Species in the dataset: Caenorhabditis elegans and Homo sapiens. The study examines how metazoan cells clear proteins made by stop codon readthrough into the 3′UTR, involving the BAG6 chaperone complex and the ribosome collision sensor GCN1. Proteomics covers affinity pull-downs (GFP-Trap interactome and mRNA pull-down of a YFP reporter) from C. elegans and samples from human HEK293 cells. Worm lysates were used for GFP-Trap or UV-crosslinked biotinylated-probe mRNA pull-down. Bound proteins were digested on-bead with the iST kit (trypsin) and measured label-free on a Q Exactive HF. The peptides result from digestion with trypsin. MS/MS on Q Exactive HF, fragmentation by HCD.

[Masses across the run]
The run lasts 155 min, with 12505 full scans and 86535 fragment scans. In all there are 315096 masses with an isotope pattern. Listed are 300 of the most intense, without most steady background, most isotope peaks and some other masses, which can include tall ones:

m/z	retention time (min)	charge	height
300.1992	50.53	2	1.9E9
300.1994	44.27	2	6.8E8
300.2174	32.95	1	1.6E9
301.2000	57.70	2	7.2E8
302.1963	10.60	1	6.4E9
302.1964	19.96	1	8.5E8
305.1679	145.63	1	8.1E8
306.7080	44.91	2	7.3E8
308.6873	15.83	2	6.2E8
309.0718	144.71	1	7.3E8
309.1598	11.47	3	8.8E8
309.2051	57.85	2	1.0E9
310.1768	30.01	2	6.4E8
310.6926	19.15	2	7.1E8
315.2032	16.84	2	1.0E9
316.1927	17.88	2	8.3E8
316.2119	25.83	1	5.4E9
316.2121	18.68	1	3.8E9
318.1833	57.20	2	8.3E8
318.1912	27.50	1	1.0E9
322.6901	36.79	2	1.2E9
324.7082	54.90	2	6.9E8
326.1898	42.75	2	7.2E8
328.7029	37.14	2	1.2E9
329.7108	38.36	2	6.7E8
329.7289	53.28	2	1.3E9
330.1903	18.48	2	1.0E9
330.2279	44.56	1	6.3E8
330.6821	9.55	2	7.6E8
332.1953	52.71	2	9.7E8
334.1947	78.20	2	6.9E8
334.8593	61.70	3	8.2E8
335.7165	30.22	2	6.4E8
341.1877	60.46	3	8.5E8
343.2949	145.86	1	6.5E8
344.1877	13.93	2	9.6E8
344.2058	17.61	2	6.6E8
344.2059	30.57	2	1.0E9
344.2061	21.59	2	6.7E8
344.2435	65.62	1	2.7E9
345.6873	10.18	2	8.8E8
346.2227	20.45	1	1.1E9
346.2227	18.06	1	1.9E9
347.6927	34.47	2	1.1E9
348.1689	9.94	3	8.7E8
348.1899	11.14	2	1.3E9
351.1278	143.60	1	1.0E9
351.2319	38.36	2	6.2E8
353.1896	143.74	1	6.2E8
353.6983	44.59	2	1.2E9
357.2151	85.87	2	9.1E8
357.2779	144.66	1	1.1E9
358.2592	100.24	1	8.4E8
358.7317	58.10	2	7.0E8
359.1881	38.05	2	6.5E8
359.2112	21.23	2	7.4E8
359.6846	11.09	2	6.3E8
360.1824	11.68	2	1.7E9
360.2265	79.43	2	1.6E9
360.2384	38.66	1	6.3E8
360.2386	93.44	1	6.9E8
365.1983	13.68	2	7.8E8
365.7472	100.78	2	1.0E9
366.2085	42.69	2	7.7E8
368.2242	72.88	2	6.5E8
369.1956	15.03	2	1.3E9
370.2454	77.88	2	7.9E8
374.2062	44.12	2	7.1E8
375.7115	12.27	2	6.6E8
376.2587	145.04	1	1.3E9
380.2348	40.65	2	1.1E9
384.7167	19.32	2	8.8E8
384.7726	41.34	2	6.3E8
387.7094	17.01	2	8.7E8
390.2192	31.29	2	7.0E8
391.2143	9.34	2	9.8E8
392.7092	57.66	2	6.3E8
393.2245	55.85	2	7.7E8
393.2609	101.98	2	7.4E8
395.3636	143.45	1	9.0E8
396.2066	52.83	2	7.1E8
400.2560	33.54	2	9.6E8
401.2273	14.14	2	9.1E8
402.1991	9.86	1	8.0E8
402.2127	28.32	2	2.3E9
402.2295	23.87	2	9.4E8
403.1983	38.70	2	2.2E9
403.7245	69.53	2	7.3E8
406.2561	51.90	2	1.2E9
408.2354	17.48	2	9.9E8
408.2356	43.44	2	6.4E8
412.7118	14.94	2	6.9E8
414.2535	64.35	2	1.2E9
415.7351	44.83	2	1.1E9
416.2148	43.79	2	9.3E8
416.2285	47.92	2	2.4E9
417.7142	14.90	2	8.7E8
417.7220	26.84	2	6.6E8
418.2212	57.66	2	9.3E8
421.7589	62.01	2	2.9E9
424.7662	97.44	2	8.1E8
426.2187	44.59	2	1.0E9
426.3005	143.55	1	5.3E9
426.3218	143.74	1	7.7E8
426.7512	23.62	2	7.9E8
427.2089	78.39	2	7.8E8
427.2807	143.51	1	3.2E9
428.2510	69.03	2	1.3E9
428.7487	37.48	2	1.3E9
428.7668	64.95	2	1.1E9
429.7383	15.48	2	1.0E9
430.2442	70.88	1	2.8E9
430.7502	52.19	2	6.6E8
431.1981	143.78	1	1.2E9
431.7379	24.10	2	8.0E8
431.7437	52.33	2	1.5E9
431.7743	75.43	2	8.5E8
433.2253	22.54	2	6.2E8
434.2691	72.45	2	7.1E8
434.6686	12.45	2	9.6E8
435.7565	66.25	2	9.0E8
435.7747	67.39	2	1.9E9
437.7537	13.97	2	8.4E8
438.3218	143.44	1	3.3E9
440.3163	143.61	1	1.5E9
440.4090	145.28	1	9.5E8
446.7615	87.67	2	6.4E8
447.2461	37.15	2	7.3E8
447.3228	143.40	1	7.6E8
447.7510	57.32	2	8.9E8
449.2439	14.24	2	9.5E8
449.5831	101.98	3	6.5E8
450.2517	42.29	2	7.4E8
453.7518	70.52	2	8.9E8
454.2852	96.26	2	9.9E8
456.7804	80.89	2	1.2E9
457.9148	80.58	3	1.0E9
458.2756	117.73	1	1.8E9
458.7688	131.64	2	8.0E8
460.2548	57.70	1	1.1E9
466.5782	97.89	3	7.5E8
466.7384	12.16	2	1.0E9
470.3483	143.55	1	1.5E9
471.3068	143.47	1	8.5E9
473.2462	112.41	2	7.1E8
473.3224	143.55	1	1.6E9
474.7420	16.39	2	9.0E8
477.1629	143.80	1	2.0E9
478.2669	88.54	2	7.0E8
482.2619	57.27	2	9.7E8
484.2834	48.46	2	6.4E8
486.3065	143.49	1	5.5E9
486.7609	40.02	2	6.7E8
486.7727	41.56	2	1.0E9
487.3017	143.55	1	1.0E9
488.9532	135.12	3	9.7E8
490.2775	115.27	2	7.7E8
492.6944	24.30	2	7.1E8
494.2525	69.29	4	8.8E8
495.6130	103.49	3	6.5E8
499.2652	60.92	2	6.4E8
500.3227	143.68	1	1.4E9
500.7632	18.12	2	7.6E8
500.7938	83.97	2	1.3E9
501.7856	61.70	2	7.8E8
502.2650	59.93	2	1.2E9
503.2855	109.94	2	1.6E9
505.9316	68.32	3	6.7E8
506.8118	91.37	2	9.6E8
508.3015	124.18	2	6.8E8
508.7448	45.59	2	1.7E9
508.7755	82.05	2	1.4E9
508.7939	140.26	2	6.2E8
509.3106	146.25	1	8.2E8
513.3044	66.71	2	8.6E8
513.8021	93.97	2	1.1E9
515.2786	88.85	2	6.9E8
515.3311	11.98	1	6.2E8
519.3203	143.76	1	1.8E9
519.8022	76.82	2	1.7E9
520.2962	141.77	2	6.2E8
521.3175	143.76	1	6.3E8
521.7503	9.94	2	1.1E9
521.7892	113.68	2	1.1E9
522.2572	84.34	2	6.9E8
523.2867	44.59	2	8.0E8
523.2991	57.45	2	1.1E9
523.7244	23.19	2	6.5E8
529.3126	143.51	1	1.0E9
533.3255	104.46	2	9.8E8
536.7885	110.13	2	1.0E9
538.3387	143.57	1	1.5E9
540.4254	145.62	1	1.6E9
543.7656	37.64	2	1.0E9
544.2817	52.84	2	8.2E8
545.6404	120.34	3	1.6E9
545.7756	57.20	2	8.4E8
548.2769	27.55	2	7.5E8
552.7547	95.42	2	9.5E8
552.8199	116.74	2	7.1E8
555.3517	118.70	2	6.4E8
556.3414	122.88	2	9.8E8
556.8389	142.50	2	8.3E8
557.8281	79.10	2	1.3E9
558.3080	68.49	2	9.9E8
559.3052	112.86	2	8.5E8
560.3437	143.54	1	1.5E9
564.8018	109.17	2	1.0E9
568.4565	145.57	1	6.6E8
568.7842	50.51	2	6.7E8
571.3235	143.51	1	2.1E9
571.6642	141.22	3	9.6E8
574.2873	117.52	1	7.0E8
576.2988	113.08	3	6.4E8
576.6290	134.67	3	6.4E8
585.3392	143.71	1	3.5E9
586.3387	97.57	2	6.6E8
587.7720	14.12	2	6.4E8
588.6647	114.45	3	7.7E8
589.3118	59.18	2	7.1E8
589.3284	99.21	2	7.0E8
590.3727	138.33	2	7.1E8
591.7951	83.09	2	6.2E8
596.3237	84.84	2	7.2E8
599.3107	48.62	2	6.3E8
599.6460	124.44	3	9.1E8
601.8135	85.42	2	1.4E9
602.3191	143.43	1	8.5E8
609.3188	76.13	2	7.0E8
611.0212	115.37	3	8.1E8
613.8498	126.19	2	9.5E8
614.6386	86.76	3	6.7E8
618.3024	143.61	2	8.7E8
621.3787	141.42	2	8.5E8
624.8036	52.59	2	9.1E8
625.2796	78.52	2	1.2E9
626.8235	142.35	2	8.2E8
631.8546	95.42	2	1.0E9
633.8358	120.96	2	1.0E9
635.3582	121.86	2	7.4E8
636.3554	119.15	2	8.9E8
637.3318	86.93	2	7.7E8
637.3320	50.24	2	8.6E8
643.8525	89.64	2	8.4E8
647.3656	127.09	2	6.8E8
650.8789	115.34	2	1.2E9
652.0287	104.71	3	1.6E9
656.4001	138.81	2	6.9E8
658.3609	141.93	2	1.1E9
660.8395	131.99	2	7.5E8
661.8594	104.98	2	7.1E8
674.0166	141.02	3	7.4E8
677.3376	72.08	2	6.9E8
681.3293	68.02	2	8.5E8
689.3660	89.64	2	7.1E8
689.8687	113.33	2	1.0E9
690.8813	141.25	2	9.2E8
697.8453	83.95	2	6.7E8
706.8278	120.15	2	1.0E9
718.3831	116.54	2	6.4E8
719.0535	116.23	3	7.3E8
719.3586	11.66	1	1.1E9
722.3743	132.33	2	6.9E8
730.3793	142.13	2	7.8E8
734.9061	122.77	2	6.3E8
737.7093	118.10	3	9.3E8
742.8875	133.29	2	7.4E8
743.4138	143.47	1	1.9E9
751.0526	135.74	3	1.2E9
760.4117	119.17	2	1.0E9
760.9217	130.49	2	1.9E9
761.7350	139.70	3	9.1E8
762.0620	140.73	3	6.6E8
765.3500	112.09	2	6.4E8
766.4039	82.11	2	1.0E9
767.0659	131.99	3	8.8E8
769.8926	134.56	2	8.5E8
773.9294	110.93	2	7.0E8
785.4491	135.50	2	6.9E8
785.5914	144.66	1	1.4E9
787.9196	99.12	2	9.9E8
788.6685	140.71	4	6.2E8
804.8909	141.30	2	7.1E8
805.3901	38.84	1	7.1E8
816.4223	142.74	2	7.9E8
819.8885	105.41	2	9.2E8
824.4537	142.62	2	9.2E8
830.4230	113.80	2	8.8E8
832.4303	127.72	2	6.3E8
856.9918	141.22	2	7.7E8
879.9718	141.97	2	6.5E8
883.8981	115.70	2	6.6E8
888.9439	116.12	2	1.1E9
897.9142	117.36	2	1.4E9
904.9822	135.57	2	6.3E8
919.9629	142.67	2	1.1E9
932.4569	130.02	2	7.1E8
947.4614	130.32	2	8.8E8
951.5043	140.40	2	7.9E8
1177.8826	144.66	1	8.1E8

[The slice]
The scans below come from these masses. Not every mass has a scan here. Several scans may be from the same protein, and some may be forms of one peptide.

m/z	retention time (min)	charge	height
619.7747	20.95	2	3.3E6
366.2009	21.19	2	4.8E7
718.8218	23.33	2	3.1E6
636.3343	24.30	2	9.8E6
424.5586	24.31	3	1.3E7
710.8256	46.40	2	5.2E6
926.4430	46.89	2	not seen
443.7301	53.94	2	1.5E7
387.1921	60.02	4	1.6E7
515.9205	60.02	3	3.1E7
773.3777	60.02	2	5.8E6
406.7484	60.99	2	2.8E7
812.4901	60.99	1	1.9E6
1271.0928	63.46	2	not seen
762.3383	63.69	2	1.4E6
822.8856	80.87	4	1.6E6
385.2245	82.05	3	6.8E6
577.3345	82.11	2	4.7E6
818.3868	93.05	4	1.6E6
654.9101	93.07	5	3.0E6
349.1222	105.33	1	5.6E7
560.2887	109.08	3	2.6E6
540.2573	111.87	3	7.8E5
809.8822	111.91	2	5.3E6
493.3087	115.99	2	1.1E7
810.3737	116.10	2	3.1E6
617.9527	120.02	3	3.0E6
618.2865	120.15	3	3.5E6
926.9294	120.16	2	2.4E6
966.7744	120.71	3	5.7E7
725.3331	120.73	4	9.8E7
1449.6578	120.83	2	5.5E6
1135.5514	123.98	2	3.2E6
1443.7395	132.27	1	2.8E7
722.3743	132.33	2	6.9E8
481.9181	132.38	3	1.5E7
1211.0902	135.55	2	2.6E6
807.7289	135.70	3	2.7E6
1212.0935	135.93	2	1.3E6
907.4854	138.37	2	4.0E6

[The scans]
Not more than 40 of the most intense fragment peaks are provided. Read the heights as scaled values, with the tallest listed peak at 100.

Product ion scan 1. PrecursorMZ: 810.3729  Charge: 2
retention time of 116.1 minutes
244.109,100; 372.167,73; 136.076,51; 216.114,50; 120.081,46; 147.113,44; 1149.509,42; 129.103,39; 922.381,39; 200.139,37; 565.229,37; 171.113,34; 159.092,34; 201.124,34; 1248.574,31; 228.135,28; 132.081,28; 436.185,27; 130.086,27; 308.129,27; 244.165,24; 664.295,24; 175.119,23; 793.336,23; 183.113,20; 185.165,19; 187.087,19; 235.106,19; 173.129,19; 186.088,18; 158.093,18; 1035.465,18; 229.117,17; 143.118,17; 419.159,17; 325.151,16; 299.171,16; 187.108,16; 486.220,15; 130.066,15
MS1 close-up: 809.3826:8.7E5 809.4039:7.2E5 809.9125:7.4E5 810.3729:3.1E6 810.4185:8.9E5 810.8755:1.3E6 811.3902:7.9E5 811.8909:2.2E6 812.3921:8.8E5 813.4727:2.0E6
Peaks accounted for: 129.10 y(1)-18; 130.09 y(1)-17; 147.11 y(1); 159.09 immonium W; 200.14 internal-QV-28; 201.12 internal-EV-28; 216.11 a(2); 228.14 internal-QV; 229.12 internal-EV; 244.11 b(2); 372.17 b(3); 419.16 y(3)-17; 436.19 y(3); 486.22 internal-NIEE; 565.23 y(4); 664.30 y(5); 793.34 y(6); 922.38 y(7); 1035.47 y(8); 1149.51 y(9); 1248.57 y(10)
Putative peptide: GWQVNIEEVEQ[Deamidated]C[Carbamidomethyl]K (firm, 99%)

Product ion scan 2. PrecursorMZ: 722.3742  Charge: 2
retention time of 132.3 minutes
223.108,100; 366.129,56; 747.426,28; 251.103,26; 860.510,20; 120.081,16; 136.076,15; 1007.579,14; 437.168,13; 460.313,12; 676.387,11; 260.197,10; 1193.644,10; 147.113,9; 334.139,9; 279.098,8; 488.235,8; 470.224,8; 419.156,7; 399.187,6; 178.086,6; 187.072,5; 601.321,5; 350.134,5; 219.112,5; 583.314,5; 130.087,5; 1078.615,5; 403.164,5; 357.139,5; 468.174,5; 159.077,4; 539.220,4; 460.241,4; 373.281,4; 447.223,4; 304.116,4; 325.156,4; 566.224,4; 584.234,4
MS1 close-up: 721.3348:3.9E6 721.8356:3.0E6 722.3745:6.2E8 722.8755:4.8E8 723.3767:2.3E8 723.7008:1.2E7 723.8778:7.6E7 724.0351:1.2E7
Peaks accounted for: 120.08 immonium F; 130.09 y(1)-17; 136.08 immonium Y; 147.11 y(1); 159.08 internal-AS; 187.07 internal-DA; 219.11 internal-AF; 223.11 a(2); 251.10 b(2); 260.20 y(2); 279.10 internal-YD; 304.12 internal-SES; 334.14 internal-DAF; 350.13 internal-YDA; 366.13 b(3); 373.28 y(3); 419.16 b(4)-18; 437.17 b(4); 447.22 internal-DAFI; 460.31 y(4); 566.22 b(5)-18; 584.23 b(5); 676.39 y(6); 747.43 y(7); 860.51 y(8); 1007.58 y(9); 1078.62 y(10); 1193.64 y(11)
Putative peptide: SYDAFIASESLIK (firm, 99%)

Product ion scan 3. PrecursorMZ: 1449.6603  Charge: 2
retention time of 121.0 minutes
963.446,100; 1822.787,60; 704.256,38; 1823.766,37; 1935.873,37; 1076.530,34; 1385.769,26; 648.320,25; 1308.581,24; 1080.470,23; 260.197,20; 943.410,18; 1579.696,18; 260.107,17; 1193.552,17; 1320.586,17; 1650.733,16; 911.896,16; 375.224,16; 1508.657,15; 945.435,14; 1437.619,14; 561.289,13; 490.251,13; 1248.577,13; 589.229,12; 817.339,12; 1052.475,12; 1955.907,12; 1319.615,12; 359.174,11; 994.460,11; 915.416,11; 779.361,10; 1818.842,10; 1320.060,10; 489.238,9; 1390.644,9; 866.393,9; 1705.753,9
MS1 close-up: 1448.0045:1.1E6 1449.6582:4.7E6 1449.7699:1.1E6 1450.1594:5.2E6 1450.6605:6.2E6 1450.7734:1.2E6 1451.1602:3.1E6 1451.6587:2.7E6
Peaks accounted for: 260.11 b(2); 260.20 y(2); 359.17 b(3); 375.22 y(3); 490.25 y(4); 561.29 y(5); 589.23 internal-PSMSAD; 648.32 y(6); 779.36 y(7); 866.39 y(8); 911.90 b(17)^2; 915.42 a(8); 943.41 b(8); 945.44 y(9)-18; 963.45 y(9); 1052.48 a(9); 1076.53 y(10); 1080.47 b(9); 1193.55 b(10); 1248.58 y(12); 1308.58 b(11); 1319.62 y(13); 1320.06 b(25)^2; 1390.64 y(14); 1437.62 b(12); 1508.66 b(13); 1579.70 b(14); 1650.73 b(15); 1705.75 y(17); 1818.84 y(18); 1822.79 b(17); 1935.87 b(18); 1955.91 y(19)
Putative peptide: VC[Carbamidomethyl]VFGDQHHLDEAAAGDIPSMSADDLK (firm, 99%)

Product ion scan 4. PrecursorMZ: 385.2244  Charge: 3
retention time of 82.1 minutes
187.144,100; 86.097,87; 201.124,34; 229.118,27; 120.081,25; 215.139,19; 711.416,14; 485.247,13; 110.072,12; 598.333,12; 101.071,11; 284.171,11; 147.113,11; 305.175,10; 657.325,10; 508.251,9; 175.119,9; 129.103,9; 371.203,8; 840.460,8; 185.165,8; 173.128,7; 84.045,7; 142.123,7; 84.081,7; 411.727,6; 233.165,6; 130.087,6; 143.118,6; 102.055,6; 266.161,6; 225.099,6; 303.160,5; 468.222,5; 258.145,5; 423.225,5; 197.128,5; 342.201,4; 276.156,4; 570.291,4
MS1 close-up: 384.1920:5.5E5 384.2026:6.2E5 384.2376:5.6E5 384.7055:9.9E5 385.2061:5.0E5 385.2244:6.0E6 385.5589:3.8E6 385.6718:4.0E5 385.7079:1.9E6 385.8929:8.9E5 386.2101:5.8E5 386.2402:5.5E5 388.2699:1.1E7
Peaks accounted for: 84.05 immonium E-18; 84.08 immonium K-17; 86.10 immonium L/I; 102.06 immonium E; 110.07 immonium H; 129.10 y(1)-18; 130.09 y(1)-17; 147.11 y(1); 187.14 a(2); 197.13 b(2)-18; 201.12 internal-VE-28; 215.14 b(2); 225.10 internal-SH; 229.12 internal-VE; 266.16 y(2)-18; 284.17 y(2); 342.20 internal-IVE; 371.20 y(3); 411.73 y(7)-18^2; 468.22 y(4)-17; 485.25 y(4); 598.33 y(5); 711.42 y(6); 840.46 y(7)
Putative peptide: TIVELLNSHK (firm, 99%)

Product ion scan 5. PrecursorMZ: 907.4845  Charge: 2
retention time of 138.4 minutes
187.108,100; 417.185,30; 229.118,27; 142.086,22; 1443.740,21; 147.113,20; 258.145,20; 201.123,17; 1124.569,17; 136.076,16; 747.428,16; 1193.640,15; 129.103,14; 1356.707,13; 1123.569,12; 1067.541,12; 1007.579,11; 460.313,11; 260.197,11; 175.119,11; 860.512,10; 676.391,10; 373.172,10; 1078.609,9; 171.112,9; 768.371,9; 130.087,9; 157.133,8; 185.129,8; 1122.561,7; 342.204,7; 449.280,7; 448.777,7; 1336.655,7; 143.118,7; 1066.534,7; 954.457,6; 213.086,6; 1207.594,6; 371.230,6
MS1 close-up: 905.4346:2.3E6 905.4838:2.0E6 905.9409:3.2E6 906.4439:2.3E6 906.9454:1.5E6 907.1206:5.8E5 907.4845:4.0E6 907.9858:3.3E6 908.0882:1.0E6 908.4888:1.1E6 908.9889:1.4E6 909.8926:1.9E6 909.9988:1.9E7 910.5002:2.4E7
Relative to scan 2, this peptide measures about 370.22 Da heavier. The peaks in common include scan 2's y(2), y(4), y(6), y(7), y(8), y(9), y(10) and y(11). Moved by the same mass: that scan's b(5) to 954.46 (b(8) here).
Peaks accounted for: 129.10 y(1)-18; 130.09 y(1)-17; 136.08 immonium Y; 147.11 y(1); 157.13 a(2); 185.13 b(2); 260.20 y(2); 371.23 b(3); 460.31 y(4); 676.39 y(6); 747.43 y(7); 860.51 y(8); 954.46 b(8); 1007.58 y(9); 1067.54 b(9); 1078.61 y(10); 1193.64 y(11); 1207.59 b(11)-18; 1336.66 b(12)-18; 1356.71 y(12); 1443.74 y(13)
Putative peptide: LAK[Carboxymethyl]SYDAFIASESLIK (fair, 75%)

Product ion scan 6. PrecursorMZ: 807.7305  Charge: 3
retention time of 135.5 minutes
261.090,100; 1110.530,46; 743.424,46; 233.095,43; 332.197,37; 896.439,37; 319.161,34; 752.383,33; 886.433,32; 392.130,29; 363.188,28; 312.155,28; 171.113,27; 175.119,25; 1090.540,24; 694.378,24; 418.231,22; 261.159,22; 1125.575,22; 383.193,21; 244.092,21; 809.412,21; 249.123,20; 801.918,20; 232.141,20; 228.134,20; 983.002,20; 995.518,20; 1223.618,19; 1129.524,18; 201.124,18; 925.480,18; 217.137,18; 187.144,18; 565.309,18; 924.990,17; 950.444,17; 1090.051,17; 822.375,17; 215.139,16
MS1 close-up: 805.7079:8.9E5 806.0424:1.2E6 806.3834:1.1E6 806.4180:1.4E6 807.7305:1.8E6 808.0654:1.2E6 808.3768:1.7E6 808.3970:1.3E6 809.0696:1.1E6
Peaks accounted for: 175.12 y(1); 232.14 y(2); 249.12 a(2); 809.41 y(15)^2; 822.38 y(7); 886.43 y(9)-64; 950.44 y(9); 1129.52 y(11)-64
Putative peptide: EFLANNDVIVINEGANTM[Oxidation]DIGR (tentative, 60%)

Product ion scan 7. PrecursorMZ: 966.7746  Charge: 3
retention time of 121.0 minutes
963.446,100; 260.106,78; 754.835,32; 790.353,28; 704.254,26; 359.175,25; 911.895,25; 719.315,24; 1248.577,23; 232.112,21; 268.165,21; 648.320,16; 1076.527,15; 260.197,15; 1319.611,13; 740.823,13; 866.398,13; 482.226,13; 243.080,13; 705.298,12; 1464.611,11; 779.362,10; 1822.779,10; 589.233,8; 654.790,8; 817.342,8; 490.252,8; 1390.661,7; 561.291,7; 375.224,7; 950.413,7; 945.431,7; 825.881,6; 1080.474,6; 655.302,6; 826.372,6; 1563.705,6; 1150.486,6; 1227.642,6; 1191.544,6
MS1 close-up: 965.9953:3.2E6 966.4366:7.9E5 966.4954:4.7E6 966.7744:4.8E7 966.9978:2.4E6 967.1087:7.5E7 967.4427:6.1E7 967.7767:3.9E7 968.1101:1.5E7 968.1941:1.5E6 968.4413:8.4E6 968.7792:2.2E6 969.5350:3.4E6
Same neutral mass as scan 3, in a different charge state and at about the same time. The peaks in common include that scan's y(6), y(7), y(8), y(9), y(10), y(12), y(13) and y(14).
Peaks accounted for: 232.11 a(2); 260.11 b(2); 260.20 y(2); 359.18 b(3); 375.22 y(3); 482.23 y(9)^2; 490.25 y(4); 561.29 y(5); 589.23 internal-PSMSAD; 648.32 y(6); 654.79 b(11)^2; 719.32 b(12)^2; 754.84 b(13)^2; 779.36 y(7); 790.35 b(14)^2; 866.40 y(8); 911.90 b(17)^2; 945.43 y(9)-18; 963.45 y(9); 1076.53 y(10); 1080.47 b(9); 1191.54 y(11); 1248.58 y(12); 1319.61 y(13); 1390.66 y(14); 1822.78 b(17)
Putative peptide: VC[Carbamidomethyl]VFGDQHHLDEAAAGDIPSMSADDLK (firm, 99%)

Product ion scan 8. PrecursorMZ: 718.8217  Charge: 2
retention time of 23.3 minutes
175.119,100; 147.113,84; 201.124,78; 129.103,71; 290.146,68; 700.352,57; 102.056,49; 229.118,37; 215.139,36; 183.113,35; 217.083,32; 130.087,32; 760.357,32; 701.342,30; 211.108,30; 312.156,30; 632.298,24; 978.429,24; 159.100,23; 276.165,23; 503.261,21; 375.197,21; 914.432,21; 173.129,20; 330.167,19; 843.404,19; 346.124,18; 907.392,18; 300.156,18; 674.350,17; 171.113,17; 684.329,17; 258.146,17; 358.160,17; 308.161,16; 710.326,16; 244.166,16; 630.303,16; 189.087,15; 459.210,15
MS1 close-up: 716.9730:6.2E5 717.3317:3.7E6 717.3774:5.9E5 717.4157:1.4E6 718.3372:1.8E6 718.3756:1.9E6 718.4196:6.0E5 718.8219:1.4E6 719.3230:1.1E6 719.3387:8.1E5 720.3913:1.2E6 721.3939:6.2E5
Peaks accounted for: 102.06 immonium E; 173.13 a(2); 175.12 y(1); 183.11 b(2)-18; 201.12 b(2); 312.16 b(3)-18; 330.17 b(3); 346.12 internal-SEE; 375.20 y(3); 459.21 b(4); 503.26 y(4); 632.30 y(5); 760.36 y(6); 907.39 y(7); 914.43 y(8)-64; 978.43 y(8)
Putative peptide: ISEEAM[Oxidation]QEQAER (firm, 99%)

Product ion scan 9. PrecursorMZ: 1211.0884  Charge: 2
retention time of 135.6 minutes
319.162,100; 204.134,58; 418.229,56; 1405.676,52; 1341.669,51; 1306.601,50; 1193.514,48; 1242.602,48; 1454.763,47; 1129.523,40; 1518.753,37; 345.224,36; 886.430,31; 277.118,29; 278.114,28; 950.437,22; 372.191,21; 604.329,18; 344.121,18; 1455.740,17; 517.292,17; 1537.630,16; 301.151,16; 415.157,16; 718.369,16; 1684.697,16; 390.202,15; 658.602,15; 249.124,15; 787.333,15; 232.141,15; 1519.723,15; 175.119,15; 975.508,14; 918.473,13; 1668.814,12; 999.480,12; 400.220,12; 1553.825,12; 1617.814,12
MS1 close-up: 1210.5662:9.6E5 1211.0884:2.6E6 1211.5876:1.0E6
Peaks accounted for: 175.12 y(1); 232.14 y(2); 249.12 a(2); 277.12 b(2); 344.12 internal-NND; 345.22 y(3); 372.19 b(3)-18; 390.20 b(3); 415.16 internal-ANND; 787.33 b(7)-17; 886.43 y(9)-64; 950.44 y(9); 999.48 b(9)-17; 1129.52 y(11)-64; 1193.51 y(11); 1242.60 y(12)-64; 1306.60 y(12); 1341.67 y(13)-64; 1405.68 y(13); 1454.76 y(14)-64; 1518.75 y(14); 1553.83 y(15)-64; 1617.81 y(15)
Putative peptide: EFLANNDVIVINEGANTM[Oxidation]DIGR (firm, 99%)

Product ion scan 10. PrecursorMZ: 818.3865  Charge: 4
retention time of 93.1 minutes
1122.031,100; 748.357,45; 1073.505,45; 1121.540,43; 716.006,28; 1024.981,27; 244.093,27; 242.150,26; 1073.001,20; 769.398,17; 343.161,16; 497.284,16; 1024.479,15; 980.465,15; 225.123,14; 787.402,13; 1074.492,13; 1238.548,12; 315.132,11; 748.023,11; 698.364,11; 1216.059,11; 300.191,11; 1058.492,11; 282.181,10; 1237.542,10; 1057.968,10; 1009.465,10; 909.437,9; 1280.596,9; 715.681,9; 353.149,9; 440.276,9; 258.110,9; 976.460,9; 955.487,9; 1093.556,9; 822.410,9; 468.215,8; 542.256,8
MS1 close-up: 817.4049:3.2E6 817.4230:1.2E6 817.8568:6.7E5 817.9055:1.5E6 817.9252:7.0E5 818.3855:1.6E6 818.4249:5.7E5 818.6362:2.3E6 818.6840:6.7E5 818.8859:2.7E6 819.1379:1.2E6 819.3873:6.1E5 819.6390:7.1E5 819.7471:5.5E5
Peaks accounted for: 225.12 b(2)-17; 242.15 b(2); 315.13 internal-QEG; 343.16 internal-NEV; 440.28 y(3); 468.22 b(4)-17; 698.36 y(5); 715.68 y(17)^3; 748.02 y(18)^3; 769.40 y(6); 955.49 y(7); 1024.48 y(16)^2; 1024.98 y(16)^2+i; 1073.00 y(17)^2; 1073.51 y(17)^2+i; 1121.54 y(18)^2
Putative peptide: LQNEVQEGMPPPHELTEEEQWAEEHRK (good, 90%)

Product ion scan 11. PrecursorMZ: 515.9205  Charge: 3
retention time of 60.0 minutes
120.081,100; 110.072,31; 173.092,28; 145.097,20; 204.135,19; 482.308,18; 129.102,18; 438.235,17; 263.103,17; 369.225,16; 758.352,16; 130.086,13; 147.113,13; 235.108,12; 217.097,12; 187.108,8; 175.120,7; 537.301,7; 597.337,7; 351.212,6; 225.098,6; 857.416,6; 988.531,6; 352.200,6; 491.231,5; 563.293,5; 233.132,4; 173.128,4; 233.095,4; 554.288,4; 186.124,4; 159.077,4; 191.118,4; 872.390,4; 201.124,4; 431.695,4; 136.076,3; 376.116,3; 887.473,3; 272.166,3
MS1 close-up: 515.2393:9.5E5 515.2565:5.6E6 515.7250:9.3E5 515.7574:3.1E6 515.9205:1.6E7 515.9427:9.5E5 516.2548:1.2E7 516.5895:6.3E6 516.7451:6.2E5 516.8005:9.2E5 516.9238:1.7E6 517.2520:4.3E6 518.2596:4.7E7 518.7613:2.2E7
Peaks accounted for: 110.07 immonium H; 120.08 immonium F; 129.10 y(1)-18; 130.09 y(1)-17; 147.11 y(1); 159.08 internal-AS; 173.13 internal-TV-28; 186.12 y(2)-18; 187.11 y(2)-17; 201.12 internal-TV; 204.14 y(2); 225.10 internal-SH; 235.11 a(2); 263.10 b(2); 438.24 y(4); 537.30 y(5); 554.29 y(10)-18^2; 563.29 y(10)^2; 758.35 b(7); 872.39 b(8); 887.47 y(8)
Putative peptide: FDASHTVNHVSFGK (firm, 99%)

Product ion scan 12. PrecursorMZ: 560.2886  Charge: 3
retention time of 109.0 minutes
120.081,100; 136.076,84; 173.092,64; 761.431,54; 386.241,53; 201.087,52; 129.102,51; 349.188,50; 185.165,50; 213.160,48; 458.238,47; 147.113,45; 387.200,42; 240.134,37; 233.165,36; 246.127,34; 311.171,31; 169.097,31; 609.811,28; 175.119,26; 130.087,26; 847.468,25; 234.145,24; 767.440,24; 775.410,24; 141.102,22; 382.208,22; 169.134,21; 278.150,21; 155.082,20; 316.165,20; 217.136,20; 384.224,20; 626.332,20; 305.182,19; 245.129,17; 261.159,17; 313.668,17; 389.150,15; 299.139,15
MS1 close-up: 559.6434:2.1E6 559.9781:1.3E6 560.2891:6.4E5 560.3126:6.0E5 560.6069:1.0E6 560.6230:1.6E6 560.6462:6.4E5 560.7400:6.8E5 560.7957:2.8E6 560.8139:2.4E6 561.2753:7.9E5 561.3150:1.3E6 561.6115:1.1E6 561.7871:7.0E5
Peaks accounted for: 120.08 immonium F; 129.10 y(1)-18; 130.09 y(1)-17; 147.11 y(1); 173.09 a(2); 201.09 b(2); 234.15 y(2); 305.18 y(3); 458.24 internal-VSRD; 609.81 y(11)^2
Putative peptide: AEFIMVSRDPLDASK (good, 90%)

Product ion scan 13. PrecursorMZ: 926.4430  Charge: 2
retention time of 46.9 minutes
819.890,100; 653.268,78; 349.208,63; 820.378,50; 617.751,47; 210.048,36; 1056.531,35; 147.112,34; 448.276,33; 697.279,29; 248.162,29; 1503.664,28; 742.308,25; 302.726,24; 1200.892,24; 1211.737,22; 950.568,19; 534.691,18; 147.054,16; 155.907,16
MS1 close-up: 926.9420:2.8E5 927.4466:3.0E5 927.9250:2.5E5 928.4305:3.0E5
Peaks accounted for: 147.11 y(1); 248.16 y(2); 349.21 y(3); 448.28 y(4); 617.75 b(11)^2; 653.27 b(12)^2; 697.28 b(6); 1056.53 y(10); 1503.66 b(14)
Putative peptide: LDDSEHVHDADAVVTTK (firm, 99%)

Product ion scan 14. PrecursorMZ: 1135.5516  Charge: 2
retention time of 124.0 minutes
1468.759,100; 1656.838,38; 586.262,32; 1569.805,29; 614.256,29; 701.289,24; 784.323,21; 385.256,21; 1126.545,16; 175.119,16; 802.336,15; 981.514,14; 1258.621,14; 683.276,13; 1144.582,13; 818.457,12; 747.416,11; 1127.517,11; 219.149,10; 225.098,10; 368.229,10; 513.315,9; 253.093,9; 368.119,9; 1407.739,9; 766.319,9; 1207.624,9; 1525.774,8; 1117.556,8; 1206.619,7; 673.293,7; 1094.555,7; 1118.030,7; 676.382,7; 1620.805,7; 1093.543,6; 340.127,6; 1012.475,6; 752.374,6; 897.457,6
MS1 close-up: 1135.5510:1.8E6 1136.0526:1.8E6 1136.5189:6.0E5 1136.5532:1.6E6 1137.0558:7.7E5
Peaks accounted for: 175.12 y(1); 219.15 a(2); 225.10 internal-HS; 253.09 internal-DH; 340.13 internal-DHS; 368.12 internal-DDH; 368.23 y(3)-17; 385.26 y(3); 513.32 y(4); 586.26 a(5); 614.26 b(5); 673.29 a(6); 676.38 y(5); 683.28 b(6)-18; 701.29 b(6); 747.42 y(6); 784.32 b(7)-18; 802.34 b(7); 818.46 y(7); 897.46 y(15)^2; 981.51 y(8); 1012.48 b(9); 1126.55 p-18^2; 1144.58 y(9); 1258.62 y(10); 1468.76 y(12); 1569.81 y(13); 1656.84 y(14)
Putative peptide: FVDDHSTPLNYYAAYQPIR (firm, 99%)

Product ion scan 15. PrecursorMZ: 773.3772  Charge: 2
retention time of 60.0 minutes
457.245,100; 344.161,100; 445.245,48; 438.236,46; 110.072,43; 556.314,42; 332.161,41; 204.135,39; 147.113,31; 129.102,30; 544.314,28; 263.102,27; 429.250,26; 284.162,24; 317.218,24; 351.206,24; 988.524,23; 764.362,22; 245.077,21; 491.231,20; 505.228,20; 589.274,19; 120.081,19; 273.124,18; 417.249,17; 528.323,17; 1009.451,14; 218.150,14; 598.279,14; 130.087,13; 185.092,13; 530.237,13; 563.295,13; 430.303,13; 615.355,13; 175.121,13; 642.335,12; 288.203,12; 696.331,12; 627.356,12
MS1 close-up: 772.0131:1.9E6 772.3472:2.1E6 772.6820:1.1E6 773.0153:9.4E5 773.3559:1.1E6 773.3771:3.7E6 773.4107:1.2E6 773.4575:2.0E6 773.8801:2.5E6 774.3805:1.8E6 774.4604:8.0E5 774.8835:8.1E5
The same neutral mass as scan 11, at another charge and at about the same time. Shared peaks include scan 11's b(2), y(1), y(2), y(4) and y(10)^2.
Peaks accounted for: 110.07 immonium H; 120.08 immonium F; 129.10 y(1)-18; 130.09 y(1)-17; 147.11 y(1); 204.14 y(2); 263.10 b(2); 351.21 y(3); 438.24 y(4); 505.23 b(9)^2; 563.30 y(10)^2; 589.27 b(11)-18^2; 598.28 b(11)^2; 642.34 y(12)^2; 988.52 y(9); 1009.45 b(9)
Putative peptide: FDASHTVNHVSFGK (firm, 99%)

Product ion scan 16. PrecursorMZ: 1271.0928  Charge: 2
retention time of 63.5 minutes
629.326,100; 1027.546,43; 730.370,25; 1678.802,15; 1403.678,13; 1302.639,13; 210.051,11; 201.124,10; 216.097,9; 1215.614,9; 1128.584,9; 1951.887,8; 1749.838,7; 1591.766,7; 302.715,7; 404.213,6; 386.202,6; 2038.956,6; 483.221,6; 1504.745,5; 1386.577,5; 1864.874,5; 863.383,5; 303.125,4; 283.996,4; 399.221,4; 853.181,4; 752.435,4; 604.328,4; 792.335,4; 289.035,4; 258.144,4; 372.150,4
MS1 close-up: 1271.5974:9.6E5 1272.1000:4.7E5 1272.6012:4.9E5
Peaks accounted for: 201.12 b(2); 216.10 internal-SQ; 258.14 y(2)-18; 386.20 y(3)-18; 399.22 internal-TPSL; 404.21 y(3); 483.22 internal-PQQE; 629.33 y(5); 730.37 y(6); 792.34 b(8); 863.38 b(9); 1027.55 y(9); 1128.58 y(10); 1215.61 y(11); 1302.64 y(12); 1403.68 y(13); 1504.75 y(14); 1591.77 y(15); 1678.80 y(16); 1749.84 y(17); 1864.87 y(18); 1951.89 y(19); 2038.96 y(20)
Putative peptide: SLSQSSSDASSTTSSTPSLTPQQEK (firm, 99%)

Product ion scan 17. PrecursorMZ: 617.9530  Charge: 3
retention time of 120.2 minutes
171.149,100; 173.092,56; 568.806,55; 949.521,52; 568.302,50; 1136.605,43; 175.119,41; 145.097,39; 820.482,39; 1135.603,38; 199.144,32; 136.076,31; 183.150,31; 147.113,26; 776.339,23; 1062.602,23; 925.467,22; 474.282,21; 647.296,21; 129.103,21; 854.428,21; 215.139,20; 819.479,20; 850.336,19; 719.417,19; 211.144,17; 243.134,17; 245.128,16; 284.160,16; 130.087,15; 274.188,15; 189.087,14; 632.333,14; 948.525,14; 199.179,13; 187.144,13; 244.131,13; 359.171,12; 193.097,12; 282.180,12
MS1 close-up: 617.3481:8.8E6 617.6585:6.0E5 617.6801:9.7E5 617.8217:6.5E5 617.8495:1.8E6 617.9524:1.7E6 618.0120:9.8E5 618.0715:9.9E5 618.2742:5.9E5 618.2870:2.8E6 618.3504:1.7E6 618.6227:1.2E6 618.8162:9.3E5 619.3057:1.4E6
Peaks accounted for: 136.08 immonium Y; 175.12 y(1); 274.19 y(2); 647.30 y(5); 776.34 y(6); 850.34 b(7)
Putative peptide: ADYHTFDILEDEEVR (good, 90%)

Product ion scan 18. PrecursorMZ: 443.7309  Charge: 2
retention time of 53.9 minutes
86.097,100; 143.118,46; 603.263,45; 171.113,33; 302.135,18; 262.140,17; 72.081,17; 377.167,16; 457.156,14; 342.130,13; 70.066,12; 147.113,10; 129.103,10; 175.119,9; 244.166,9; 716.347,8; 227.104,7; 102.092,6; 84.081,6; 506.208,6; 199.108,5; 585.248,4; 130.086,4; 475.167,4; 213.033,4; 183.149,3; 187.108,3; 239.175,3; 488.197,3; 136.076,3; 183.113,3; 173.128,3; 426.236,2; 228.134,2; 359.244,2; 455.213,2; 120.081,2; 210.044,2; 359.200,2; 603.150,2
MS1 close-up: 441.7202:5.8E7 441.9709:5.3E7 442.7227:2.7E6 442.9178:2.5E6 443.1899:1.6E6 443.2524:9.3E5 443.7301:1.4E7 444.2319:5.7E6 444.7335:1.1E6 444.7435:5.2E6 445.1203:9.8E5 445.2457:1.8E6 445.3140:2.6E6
Peaks accounted for: 70.07 immonium P; 84.08 immonium K-17; 86.10 immonium L/I; 129.10 y(1)-18; 130.09 y(1)-17; 143.12 a(2); 147.11 y(1); 171.11 b(2); 199.11 internal-PE-28; 227.10 internal-PE; 262.14 y(2); 302.14 y(5)^2; 342.13 internal-PED; 377.17 y(3); 455.21 internal-LPED; 457.16 internal-PEDD; 488.20 y(4)-18; 506.21 y(4); 585.25 y(5)-18; 603.26 y(5); 716.35 y(6)
Putative peptide: GLLPEDDK (firm, 99%)

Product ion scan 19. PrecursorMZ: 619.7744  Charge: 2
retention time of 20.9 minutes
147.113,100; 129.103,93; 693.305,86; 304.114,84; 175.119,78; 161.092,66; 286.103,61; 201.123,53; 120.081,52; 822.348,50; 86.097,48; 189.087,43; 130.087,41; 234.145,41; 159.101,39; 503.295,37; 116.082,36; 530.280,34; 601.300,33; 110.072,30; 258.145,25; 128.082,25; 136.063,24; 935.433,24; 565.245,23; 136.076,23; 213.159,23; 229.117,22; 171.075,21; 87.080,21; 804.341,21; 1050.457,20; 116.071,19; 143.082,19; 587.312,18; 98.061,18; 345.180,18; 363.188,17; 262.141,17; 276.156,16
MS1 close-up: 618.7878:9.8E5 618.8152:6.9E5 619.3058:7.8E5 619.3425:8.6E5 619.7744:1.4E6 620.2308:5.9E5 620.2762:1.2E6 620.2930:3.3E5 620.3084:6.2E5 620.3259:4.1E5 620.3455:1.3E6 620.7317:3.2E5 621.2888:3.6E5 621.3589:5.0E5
Peaks accounted for: 86.10 immonium L/I; 129.10 y(1)-18; 130.09 y(1)-17; 147.11 y(1); 161.09 a(2); 171.08 b(2)-18; 189.09 b(2); 201.12 internal-DL-28; 229.12 internal-DL; 234.15 y(2); 286.10 b(3)-18; 304.11 b(3); 345.18 y(3)-18; 363.19 y(3); 565.25 y(5); 693.31 y(7); 804.34 y(8)-18; 822.35 y(8); 935.43 y(9); 1050.46 y(10)
Putative peptide: TSDLEGASDESK (firm, 99%)

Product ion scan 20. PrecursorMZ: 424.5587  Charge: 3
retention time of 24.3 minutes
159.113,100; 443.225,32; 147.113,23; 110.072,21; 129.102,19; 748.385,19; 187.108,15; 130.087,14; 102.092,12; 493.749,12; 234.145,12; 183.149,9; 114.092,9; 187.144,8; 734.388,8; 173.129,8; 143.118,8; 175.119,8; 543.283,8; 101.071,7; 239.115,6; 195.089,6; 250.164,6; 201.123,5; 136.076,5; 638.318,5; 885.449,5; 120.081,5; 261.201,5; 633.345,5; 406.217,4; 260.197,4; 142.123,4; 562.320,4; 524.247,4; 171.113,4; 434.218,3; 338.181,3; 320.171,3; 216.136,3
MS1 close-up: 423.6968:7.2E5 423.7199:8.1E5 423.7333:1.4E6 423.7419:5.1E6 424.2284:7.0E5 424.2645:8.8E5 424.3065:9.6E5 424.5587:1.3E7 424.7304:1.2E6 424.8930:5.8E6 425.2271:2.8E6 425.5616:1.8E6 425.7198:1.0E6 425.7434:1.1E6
Peaks accounted for: 101.07 immonium Q; 110.07 immonium H; 129.10 y(1)-18; 130.09 y(1)-17; 147.11 y(1); 159.11 a(2); 173.13 internal-VT-28; 187.11 b(2); 195.09 internal-HG; 201.12 internal-VT; 216.14 y(2)-18; 234.15 y(2); 239.12 internal-TH; 320.17 internal-VTH-18; 338.18 internal-VTH; 434.22 y(8)-18^2; 443.23 y(8)^2; 493.75 y(9)^2; 543.28 y(10)^2; 562.32 y(5); 748.39 y(7); 885.45 y(8)
Putative peptide: SVVTHGESLQSK (firm, 99%)

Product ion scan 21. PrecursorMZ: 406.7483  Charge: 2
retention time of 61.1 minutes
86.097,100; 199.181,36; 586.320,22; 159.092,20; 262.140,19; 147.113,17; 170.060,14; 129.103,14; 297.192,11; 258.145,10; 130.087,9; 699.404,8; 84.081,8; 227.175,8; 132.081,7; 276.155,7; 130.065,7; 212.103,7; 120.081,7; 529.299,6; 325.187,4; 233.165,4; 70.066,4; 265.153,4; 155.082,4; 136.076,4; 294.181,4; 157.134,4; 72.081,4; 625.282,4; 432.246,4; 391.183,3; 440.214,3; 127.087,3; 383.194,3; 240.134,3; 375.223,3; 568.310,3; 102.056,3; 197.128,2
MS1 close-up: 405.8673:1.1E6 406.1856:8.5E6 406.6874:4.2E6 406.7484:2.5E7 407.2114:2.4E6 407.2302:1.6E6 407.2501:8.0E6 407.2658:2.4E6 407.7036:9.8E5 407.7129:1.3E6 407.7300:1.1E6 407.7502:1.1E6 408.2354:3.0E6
Peaks accounted for: 70.07 immonium P; 84.08 immonium K-17; 86.10 immonium L/I; 127.09 internal-GP-28; 129.10 y(1)-18; 130.09 y(1)-17; 147.11 y(1); 155.08 internal-GP; 199.18 a(2); 212.10 internal-GPG; 227.18 b(2); 262.14 y(2); 265.15 y(5)^2; 325.19 internal-LGPG; 375.22 y(3); 383.19 internal-PGLN[Deamidated]; 432.25 y(4); 529.30 y(5); 586.32 y(6); 699.40 y(7)
Putative peptide: ILGPGLN[Deamidated]K (firm, 99%)

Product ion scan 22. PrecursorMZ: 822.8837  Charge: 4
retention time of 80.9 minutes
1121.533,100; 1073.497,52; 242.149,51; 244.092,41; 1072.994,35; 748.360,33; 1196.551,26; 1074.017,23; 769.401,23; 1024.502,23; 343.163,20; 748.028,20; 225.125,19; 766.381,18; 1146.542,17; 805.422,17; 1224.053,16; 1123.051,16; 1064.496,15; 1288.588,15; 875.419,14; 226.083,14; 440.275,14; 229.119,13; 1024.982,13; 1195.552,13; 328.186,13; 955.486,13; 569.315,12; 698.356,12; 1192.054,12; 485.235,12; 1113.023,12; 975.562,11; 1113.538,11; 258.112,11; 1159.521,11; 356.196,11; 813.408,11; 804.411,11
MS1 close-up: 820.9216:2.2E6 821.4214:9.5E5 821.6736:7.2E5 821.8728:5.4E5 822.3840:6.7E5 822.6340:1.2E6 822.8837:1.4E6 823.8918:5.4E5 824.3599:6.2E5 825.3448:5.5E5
Peaks accounted for: 225.13 b(2)-17; 226.08 internal-NE-18; 229.12 internal-EV; 242.15 b(2); 244.09 internal-NE; 343.16 internal-NEV; 356.20 b(3); 440.28 y(3); 485.24 b(4); 569.32 y(4); 698.36 y(5); 748.03 y(18)^3; 748.36 y(18)^3+i; 769.40 y(6); 955.49 y(7); 1064.50 y(17)-17^2; 1072.99 y(17)^2; 1073.50 y(17)^2+i; 1113.02 y(18)-17^2; 1121.53 y(18)^2; 1195.55 y(9)-17; 1196.55 y(9)-17+i
Putative peptide: LQNEVQEGM[Oxidation]PPPHELTEEEQWAEEHRK isolated at M+2 (tentative, 60%) / LQNEVQEGM[Oxidation]PPPHELTEEEQ[Deamidated]WAEEHRK isolated at M+1 (speculative, 25%)
The extra dalton could be deamidation or an isotope peak.

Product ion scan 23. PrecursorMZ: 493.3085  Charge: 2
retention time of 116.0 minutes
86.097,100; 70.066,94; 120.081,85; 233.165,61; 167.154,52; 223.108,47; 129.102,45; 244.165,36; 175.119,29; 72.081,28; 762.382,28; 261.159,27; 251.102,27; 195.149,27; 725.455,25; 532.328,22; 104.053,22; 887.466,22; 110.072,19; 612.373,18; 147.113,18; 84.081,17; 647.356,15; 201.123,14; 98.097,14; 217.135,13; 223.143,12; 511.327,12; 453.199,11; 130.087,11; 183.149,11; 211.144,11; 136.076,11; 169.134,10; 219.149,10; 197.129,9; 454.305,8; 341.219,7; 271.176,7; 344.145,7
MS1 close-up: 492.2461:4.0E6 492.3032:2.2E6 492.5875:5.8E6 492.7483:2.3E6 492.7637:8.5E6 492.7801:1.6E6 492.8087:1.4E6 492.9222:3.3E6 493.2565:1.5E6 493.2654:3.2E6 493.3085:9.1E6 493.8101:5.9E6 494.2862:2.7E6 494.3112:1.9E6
Peaks accounted for: 70.07 immonium P; 84.08 immonium K-17; 86.10 immonium L/I; 120.08 immonium F; 129.10 y(1)-18; 130.09 y(1)-17; 147.11 y(1); 183.15 internal-PL-28; 211.14 internal-PL; 233.17 a(2); 244.17 y(2); 261.16 b(2); 454.31 y(4); 511.33 y(5); 612.37 y(6); 725.46 y(7)
Putative peptide: LFLTGPLPK (firm, 99%)

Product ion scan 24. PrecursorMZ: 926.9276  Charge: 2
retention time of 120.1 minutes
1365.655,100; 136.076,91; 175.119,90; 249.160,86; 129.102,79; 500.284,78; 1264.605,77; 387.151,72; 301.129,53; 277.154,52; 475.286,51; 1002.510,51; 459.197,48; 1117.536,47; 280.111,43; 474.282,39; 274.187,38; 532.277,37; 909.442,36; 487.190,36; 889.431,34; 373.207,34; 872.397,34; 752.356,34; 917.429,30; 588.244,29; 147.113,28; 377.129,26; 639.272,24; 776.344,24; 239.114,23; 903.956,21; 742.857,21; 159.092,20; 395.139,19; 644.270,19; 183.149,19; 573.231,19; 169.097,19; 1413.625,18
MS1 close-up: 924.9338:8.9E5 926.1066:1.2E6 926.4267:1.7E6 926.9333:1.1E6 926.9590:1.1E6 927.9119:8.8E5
Peaks accounted for: 136.08 immonium Y; 175.12 y(1); 239.11 internal-HT; 274.19 y(2); 301.13 internal-YH; 459.20 a(4); 487.19 b(4); 532.28 y(4); 588.24 b(5); 742.86 y(12)-18^2; 776.34 y(6); 872.40 y(7)-17; 889.43 y(7); 917.43 p-18^2; 1002.51 y(8); 1117.54 y(9); 1264.61 y(10); 1365.66 y(11)
Putative peptide: ADYHTFDILEDEEVR isolated at M+1 (firm, 99%)

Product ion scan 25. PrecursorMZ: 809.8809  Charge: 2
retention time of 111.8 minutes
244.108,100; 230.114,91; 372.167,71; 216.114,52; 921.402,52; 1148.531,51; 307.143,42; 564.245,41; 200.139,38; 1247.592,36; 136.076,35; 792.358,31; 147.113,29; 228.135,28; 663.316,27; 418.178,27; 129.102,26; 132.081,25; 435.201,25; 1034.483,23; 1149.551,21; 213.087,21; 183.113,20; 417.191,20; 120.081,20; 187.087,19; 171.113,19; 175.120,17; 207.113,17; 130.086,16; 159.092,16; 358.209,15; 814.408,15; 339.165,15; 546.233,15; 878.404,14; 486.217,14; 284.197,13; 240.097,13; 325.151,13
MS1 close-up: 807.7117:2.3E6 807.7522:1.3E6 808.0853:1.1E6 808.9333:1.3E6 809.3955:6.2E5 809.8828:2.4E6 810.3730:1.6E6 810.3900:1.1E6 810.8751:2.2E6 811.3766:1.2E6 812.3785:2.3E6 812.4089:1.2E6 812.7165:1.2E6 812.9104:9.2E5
Compared with scan 1, this peptide measures about 0.98 Da lighter. The peaks in common include scan 1's b(2), b(3) and y(1). Shifted by that mass: scan 1's y(3) to 435.20, y(4) to 564.25, y(5) to 663.32, y(6) to 792.36, y(7) to 921.40.
Peaks accounted for: 129.10 y(1)-18; 130.09 y(1)-17; 147.11 y(1); 159.09 immonium W; 200.14 internal-QV-28; 216.11 a(2); 228.14 internal-QV; 244.11 b(2); 307.14 y(2); 372.17 b(3); 417.19 y(3)-18; 418.18 y(3)-17; 435.20 y(3); 486.22 internal-NIEE; 546.23 y(4)-18; 564.25 y(4); 663.32 y(5); 792.36 y(6); 921.40 y(7); 1034.48 y(8); 1148.53 y(9); 1247.59 y(10)
Putative peptide: GWQVNIEEVEQC[Carbamidomethyl]K (firm, 99%)

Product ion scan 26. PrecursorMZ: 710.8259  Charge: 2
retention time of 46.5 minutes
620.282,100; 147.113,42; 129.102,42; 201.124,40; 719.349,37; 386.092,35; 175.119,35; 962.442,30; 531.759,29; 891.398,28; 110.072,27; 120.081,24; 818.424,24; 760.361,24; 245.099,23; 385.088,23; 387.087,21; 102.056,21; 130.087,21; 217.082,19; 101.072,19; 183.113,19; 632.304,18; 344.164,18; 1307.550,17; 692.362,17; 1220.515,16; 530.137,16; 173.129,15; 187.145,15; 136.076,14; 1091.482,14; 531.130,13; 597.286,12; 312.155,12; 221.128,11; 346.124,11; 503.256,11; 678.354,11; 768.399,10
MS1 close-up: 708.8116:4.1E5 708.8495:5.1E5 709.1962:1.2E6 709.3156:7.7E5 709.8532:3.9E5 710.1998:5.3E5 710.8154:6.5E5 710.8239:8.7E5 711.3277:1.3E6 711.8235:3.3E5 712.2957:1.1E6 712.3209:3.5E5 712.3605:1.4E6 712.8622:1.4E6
Compared with scan 8, the neutral mass is about 15.99 Da lighter. The peaks in common include scan 8's b(2), y(1), y(4), y(5) and y(6). Moved by the same mass: scan 8's y(7) to 891.40, y(8) to 962.44.
Peaks accounted for: 101.07 immonium Q; 102.06 immonium E; 173.13 a(2); 175.12 y(1); 183.11 b(2)-18; 201.12 b(2); 312.16 b(3)-18; 346.12 internal-SEE; 503.26 y(4); 632.30 y(5); 760.36 y(6); 891.40 y(7); 962.44 y(8); 1091.48 y(9); 1220.52 y(10); 1307.55 y(11)
Putative peptide: ISEEAMQEQAER (firm, 99%)

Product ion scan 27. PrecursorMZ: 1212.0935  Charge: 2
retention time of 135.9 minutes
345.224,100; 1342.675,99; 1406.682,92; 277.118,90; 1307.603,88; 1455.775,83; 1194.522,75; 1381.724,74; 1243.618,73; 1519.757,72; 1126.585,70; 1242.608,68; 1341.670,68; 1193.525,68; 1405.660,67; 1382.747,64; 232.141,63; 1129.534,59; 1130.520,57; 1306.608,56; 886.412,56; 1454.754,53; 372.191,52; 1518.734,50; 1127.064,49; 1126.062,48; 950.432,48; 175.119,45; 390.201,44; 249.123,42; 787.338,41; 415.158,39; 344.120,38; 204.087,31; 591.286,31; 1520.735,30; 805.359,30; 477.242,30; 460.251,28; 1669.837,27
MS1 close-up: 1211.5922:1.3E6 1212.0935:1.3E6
Peaks accounted for: 175.12 y(1); 232.14 y(2); 249.12 a(2); 277.12 b(2); 344.12 internal-NND; 345.22 y(3); 372.19 b(3)-18; 390.20 b(3); 415.16 internal-ANND; 460.25 y(4); 787.34 b(7)-17; 805.36 y(7)-17; 950.43 y(9); 1193.53 y(11); 1194.52 y(11)+i; 1242.61 y(12)-64; 1243.62 y(12)-64+i; 1306.61 y(12); 1307.60 y(12)+i; 1341.67 y(13)-64; 1342.68 b(12); 1405.66 y(13); 1454.75 y(14)-64; 1518.73 y(14)
Putative peptide: EFLANNDVIVINEGANTM[Oxidation]DIGR isolated at M+2 (good, 90%)

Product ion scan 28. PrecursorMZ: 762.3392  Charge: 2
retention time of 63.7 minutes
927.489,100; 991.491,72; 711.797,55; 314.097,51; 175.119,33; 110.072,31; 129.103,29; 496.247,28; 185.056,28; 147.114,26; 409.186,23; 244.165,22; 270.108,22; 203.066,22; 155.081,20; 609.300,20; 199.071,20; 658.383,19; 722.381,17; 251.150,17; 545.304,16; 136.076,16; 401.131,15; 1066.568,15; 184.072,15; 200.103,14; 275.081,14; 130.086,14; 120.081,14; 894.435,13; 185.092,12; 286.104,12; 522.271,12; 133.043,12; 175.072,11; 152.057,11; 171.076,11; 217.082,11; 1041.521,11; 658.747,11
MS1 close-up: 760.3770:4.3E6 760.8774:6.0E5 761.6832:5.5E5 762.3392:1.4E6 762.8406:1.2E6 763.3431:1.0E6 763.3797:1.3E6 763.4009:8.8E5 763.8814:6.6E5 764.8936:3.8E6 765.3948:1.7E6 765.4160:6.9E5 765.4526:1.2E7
Peaks accounted for: 175.07 a(2); 175.12 y(1); 185.06 b(2)-18; 203.07 b(2); 270.11 internal-PGD; 314.10 b(3)-18; 401.13 b(4)-18; 409.19 y(3); 496.25 y(9)^2; 522.27 y(4); 545.30 y(5)-64; 609.30 y(5); 722.38 y(6); 894.44 y(8); 927.49 y(9)-64; 991.49 y(9)
Putative peptide: DSESNPGDLSISM[Oxidation]R (firm, 99%)

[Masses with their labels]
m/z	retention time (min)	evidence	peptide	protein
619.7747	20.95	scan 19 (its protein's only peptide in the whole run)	TSDLEGASDESK	paxt-1 (rests on one peptide)
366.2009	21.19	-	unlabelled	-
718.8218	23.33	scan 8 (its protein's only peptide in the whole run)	ISEEAM[Oxidation]QEQAER	coa-7 (rests on one peptide)
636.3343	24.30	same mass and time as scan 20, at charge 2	SVVTHGESLQSK	rpl-10a
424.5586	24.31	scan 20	SVVTHGESLQSK	rpl-10a
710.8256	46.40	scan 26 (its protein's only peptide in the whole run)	ISEEAMQEQAER	coa-7 (rests on one peptide)
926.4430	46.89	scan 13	LDDSEHVHDADAVVTTK	rnf-121
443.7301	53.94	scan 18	GLLPEDDK	hacl-1
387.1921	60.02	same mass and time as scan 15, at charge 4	FDASHTVNHVSFGK	ergi-3
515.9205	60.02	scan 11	FDASHTVNHVSFGK	ergi-3
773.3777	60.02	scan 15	FDASHTVNHVSFGK	ergi-3
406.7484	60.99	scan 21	ILGPGLN[Deamidated]K	rpl-10a (or a close relative)
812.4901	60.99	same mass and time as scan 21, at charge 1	ILGPGLN[Deamidated]K	rpl-10a (or a close relative)
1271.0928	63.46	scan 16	SLSQSSSDASSTTSSTPSLTPQQEK	glrx-3
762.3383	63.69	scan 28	DSESNPGDLSISM[Oxidation]R	nck-1
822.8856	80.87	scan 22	LQNEVQEGM[Oxidation]PPPHELTEEEQWAEEHRK isolated at M+2 (uncertain)	rnf-121
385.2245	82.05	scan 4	TIVELLNSHK	glrx-3
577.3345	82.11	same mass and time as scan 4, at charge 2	TIVELLNSHK	glrx-3
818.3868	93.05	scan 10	LQNEVQEGMPPPHELTEEEQWAEEHRK	rnf-121
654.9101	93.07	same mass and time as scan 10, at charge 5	LQNEVQEGMPPPHELTEEEQWAEEHRK	rnf-121
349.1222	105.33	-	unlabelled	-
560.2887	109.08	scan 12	AEFIMVSRDPLDASK	HotDog ACOT-type domain-containing protein (O16725)
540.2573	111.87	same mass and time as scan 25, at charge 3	GWQVNIEEVEQC[Carbamidomethyl]K	ergi-3
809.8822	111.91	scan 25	GWQVNIEEVEQC[Carbamidomethyl]K	ergi-3
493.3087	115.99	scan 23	LFLTGPLPK	nck-1
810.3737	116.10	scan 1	GWQVNIEEVEQ[Deamidated]C[Carbamidomethyl]K	ergi-3
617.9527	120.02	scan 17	ADYHTFDILEDEEVR	glrx-3
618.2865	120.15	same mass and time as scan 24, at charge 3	ADYHTFDILEDEEVR isolated at M+1	glrx-3
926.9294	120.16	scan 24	ADYHTFDILEDEEVR isolated at M+1	glrx-3
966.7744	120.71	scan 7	VC[Carbamidomethyl]VFGDQHHLDEAAAGDIPSMSADDLK	rpl-10a
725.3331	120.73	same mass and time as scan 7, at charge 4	VC[Carbamidomethyl]VFGDQHHLDEAAAGDIPSMSADDLK	rpl-10a
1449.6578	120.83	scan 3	VC[Carbamidomethyl]VFGDQHHLDEAAAGDIPSMSADDLK	rpl-10a
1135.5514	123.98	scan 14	FVDDHSTPLNYYAAYQPIR	hacl-1
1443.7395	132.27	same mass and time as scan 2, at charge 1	SYDAFIASESLIK	rpl-10a
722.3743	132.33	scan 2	SYDAFIASESLIK	rpl-10a
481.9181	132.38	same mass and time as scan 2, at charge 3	SYDAFIASESLIK	rpl-10a
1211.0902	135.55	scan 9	EFLANNDVIVINEGANTM[Oxidation]DIGR	hacl-1
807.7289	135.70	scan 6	EFLANNDVIVINEGANTM[Oxidation]DIGR (uncertain)	hacl-1, if the peptide is right
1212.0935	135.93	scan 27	EFLANNDVIVINEGANTM[Oxidation]DIGR isolated at M+2	hacl-1
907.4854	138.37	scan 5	LAK[Carboxymethyl]SYDAFIASESLIK (uncertain)	rpl-10a, if the peptide is right

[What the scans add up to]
- Scans 1, 11, 15 and 25: 2 peptides of Endoplasmic reticulum-Golgi intermediate compartment protein 3 (ergi-3, Q93878). These scans cover residues 170-182 and 239-252 of its 380 residues.
- Scans 2, 3, 7, 20 and 21: 4 peptides of Large ribosomal subunit protein uL1 (rpl-10a, Q9N4I4). These scans cover residues 64-90, 105-117, 122-129 and 135-146 of its 216 residues. 1 of the peptides could also come from a close relative. Scan 5 may belong here too.
- Scans 4, 16, 17 and 24: 3 peptides of Glutaredoxin 3 (glrx-3, H2KZJ5). These scans cover residues 108-132, 166-175 and 284-298 of its 345 residues.
- Scans 9, 14, 18 and 27: 3 peptides of 2-hydroxyacyl-CoA lyase (hacl-1, Q17474). These scans cover residues 424-464 and 546-553 of its 634 residues. Scan 6 may belong here too.
- Scans 10, 13 and 22: 2 peptides of E3 ubiquitin ligase rnf-121 (rnf-121, Q09251). These scans cover residues 9-35 and 229-245 of its 335 residues.
- Scans 23 and 28: 2 peptides of NCK (Non-Catalytic region of tyrosine Kinase) adaptor protein family (nck-1, Q95PX0). These scans cover residues 329-342 and 389-397 of its 397 residues.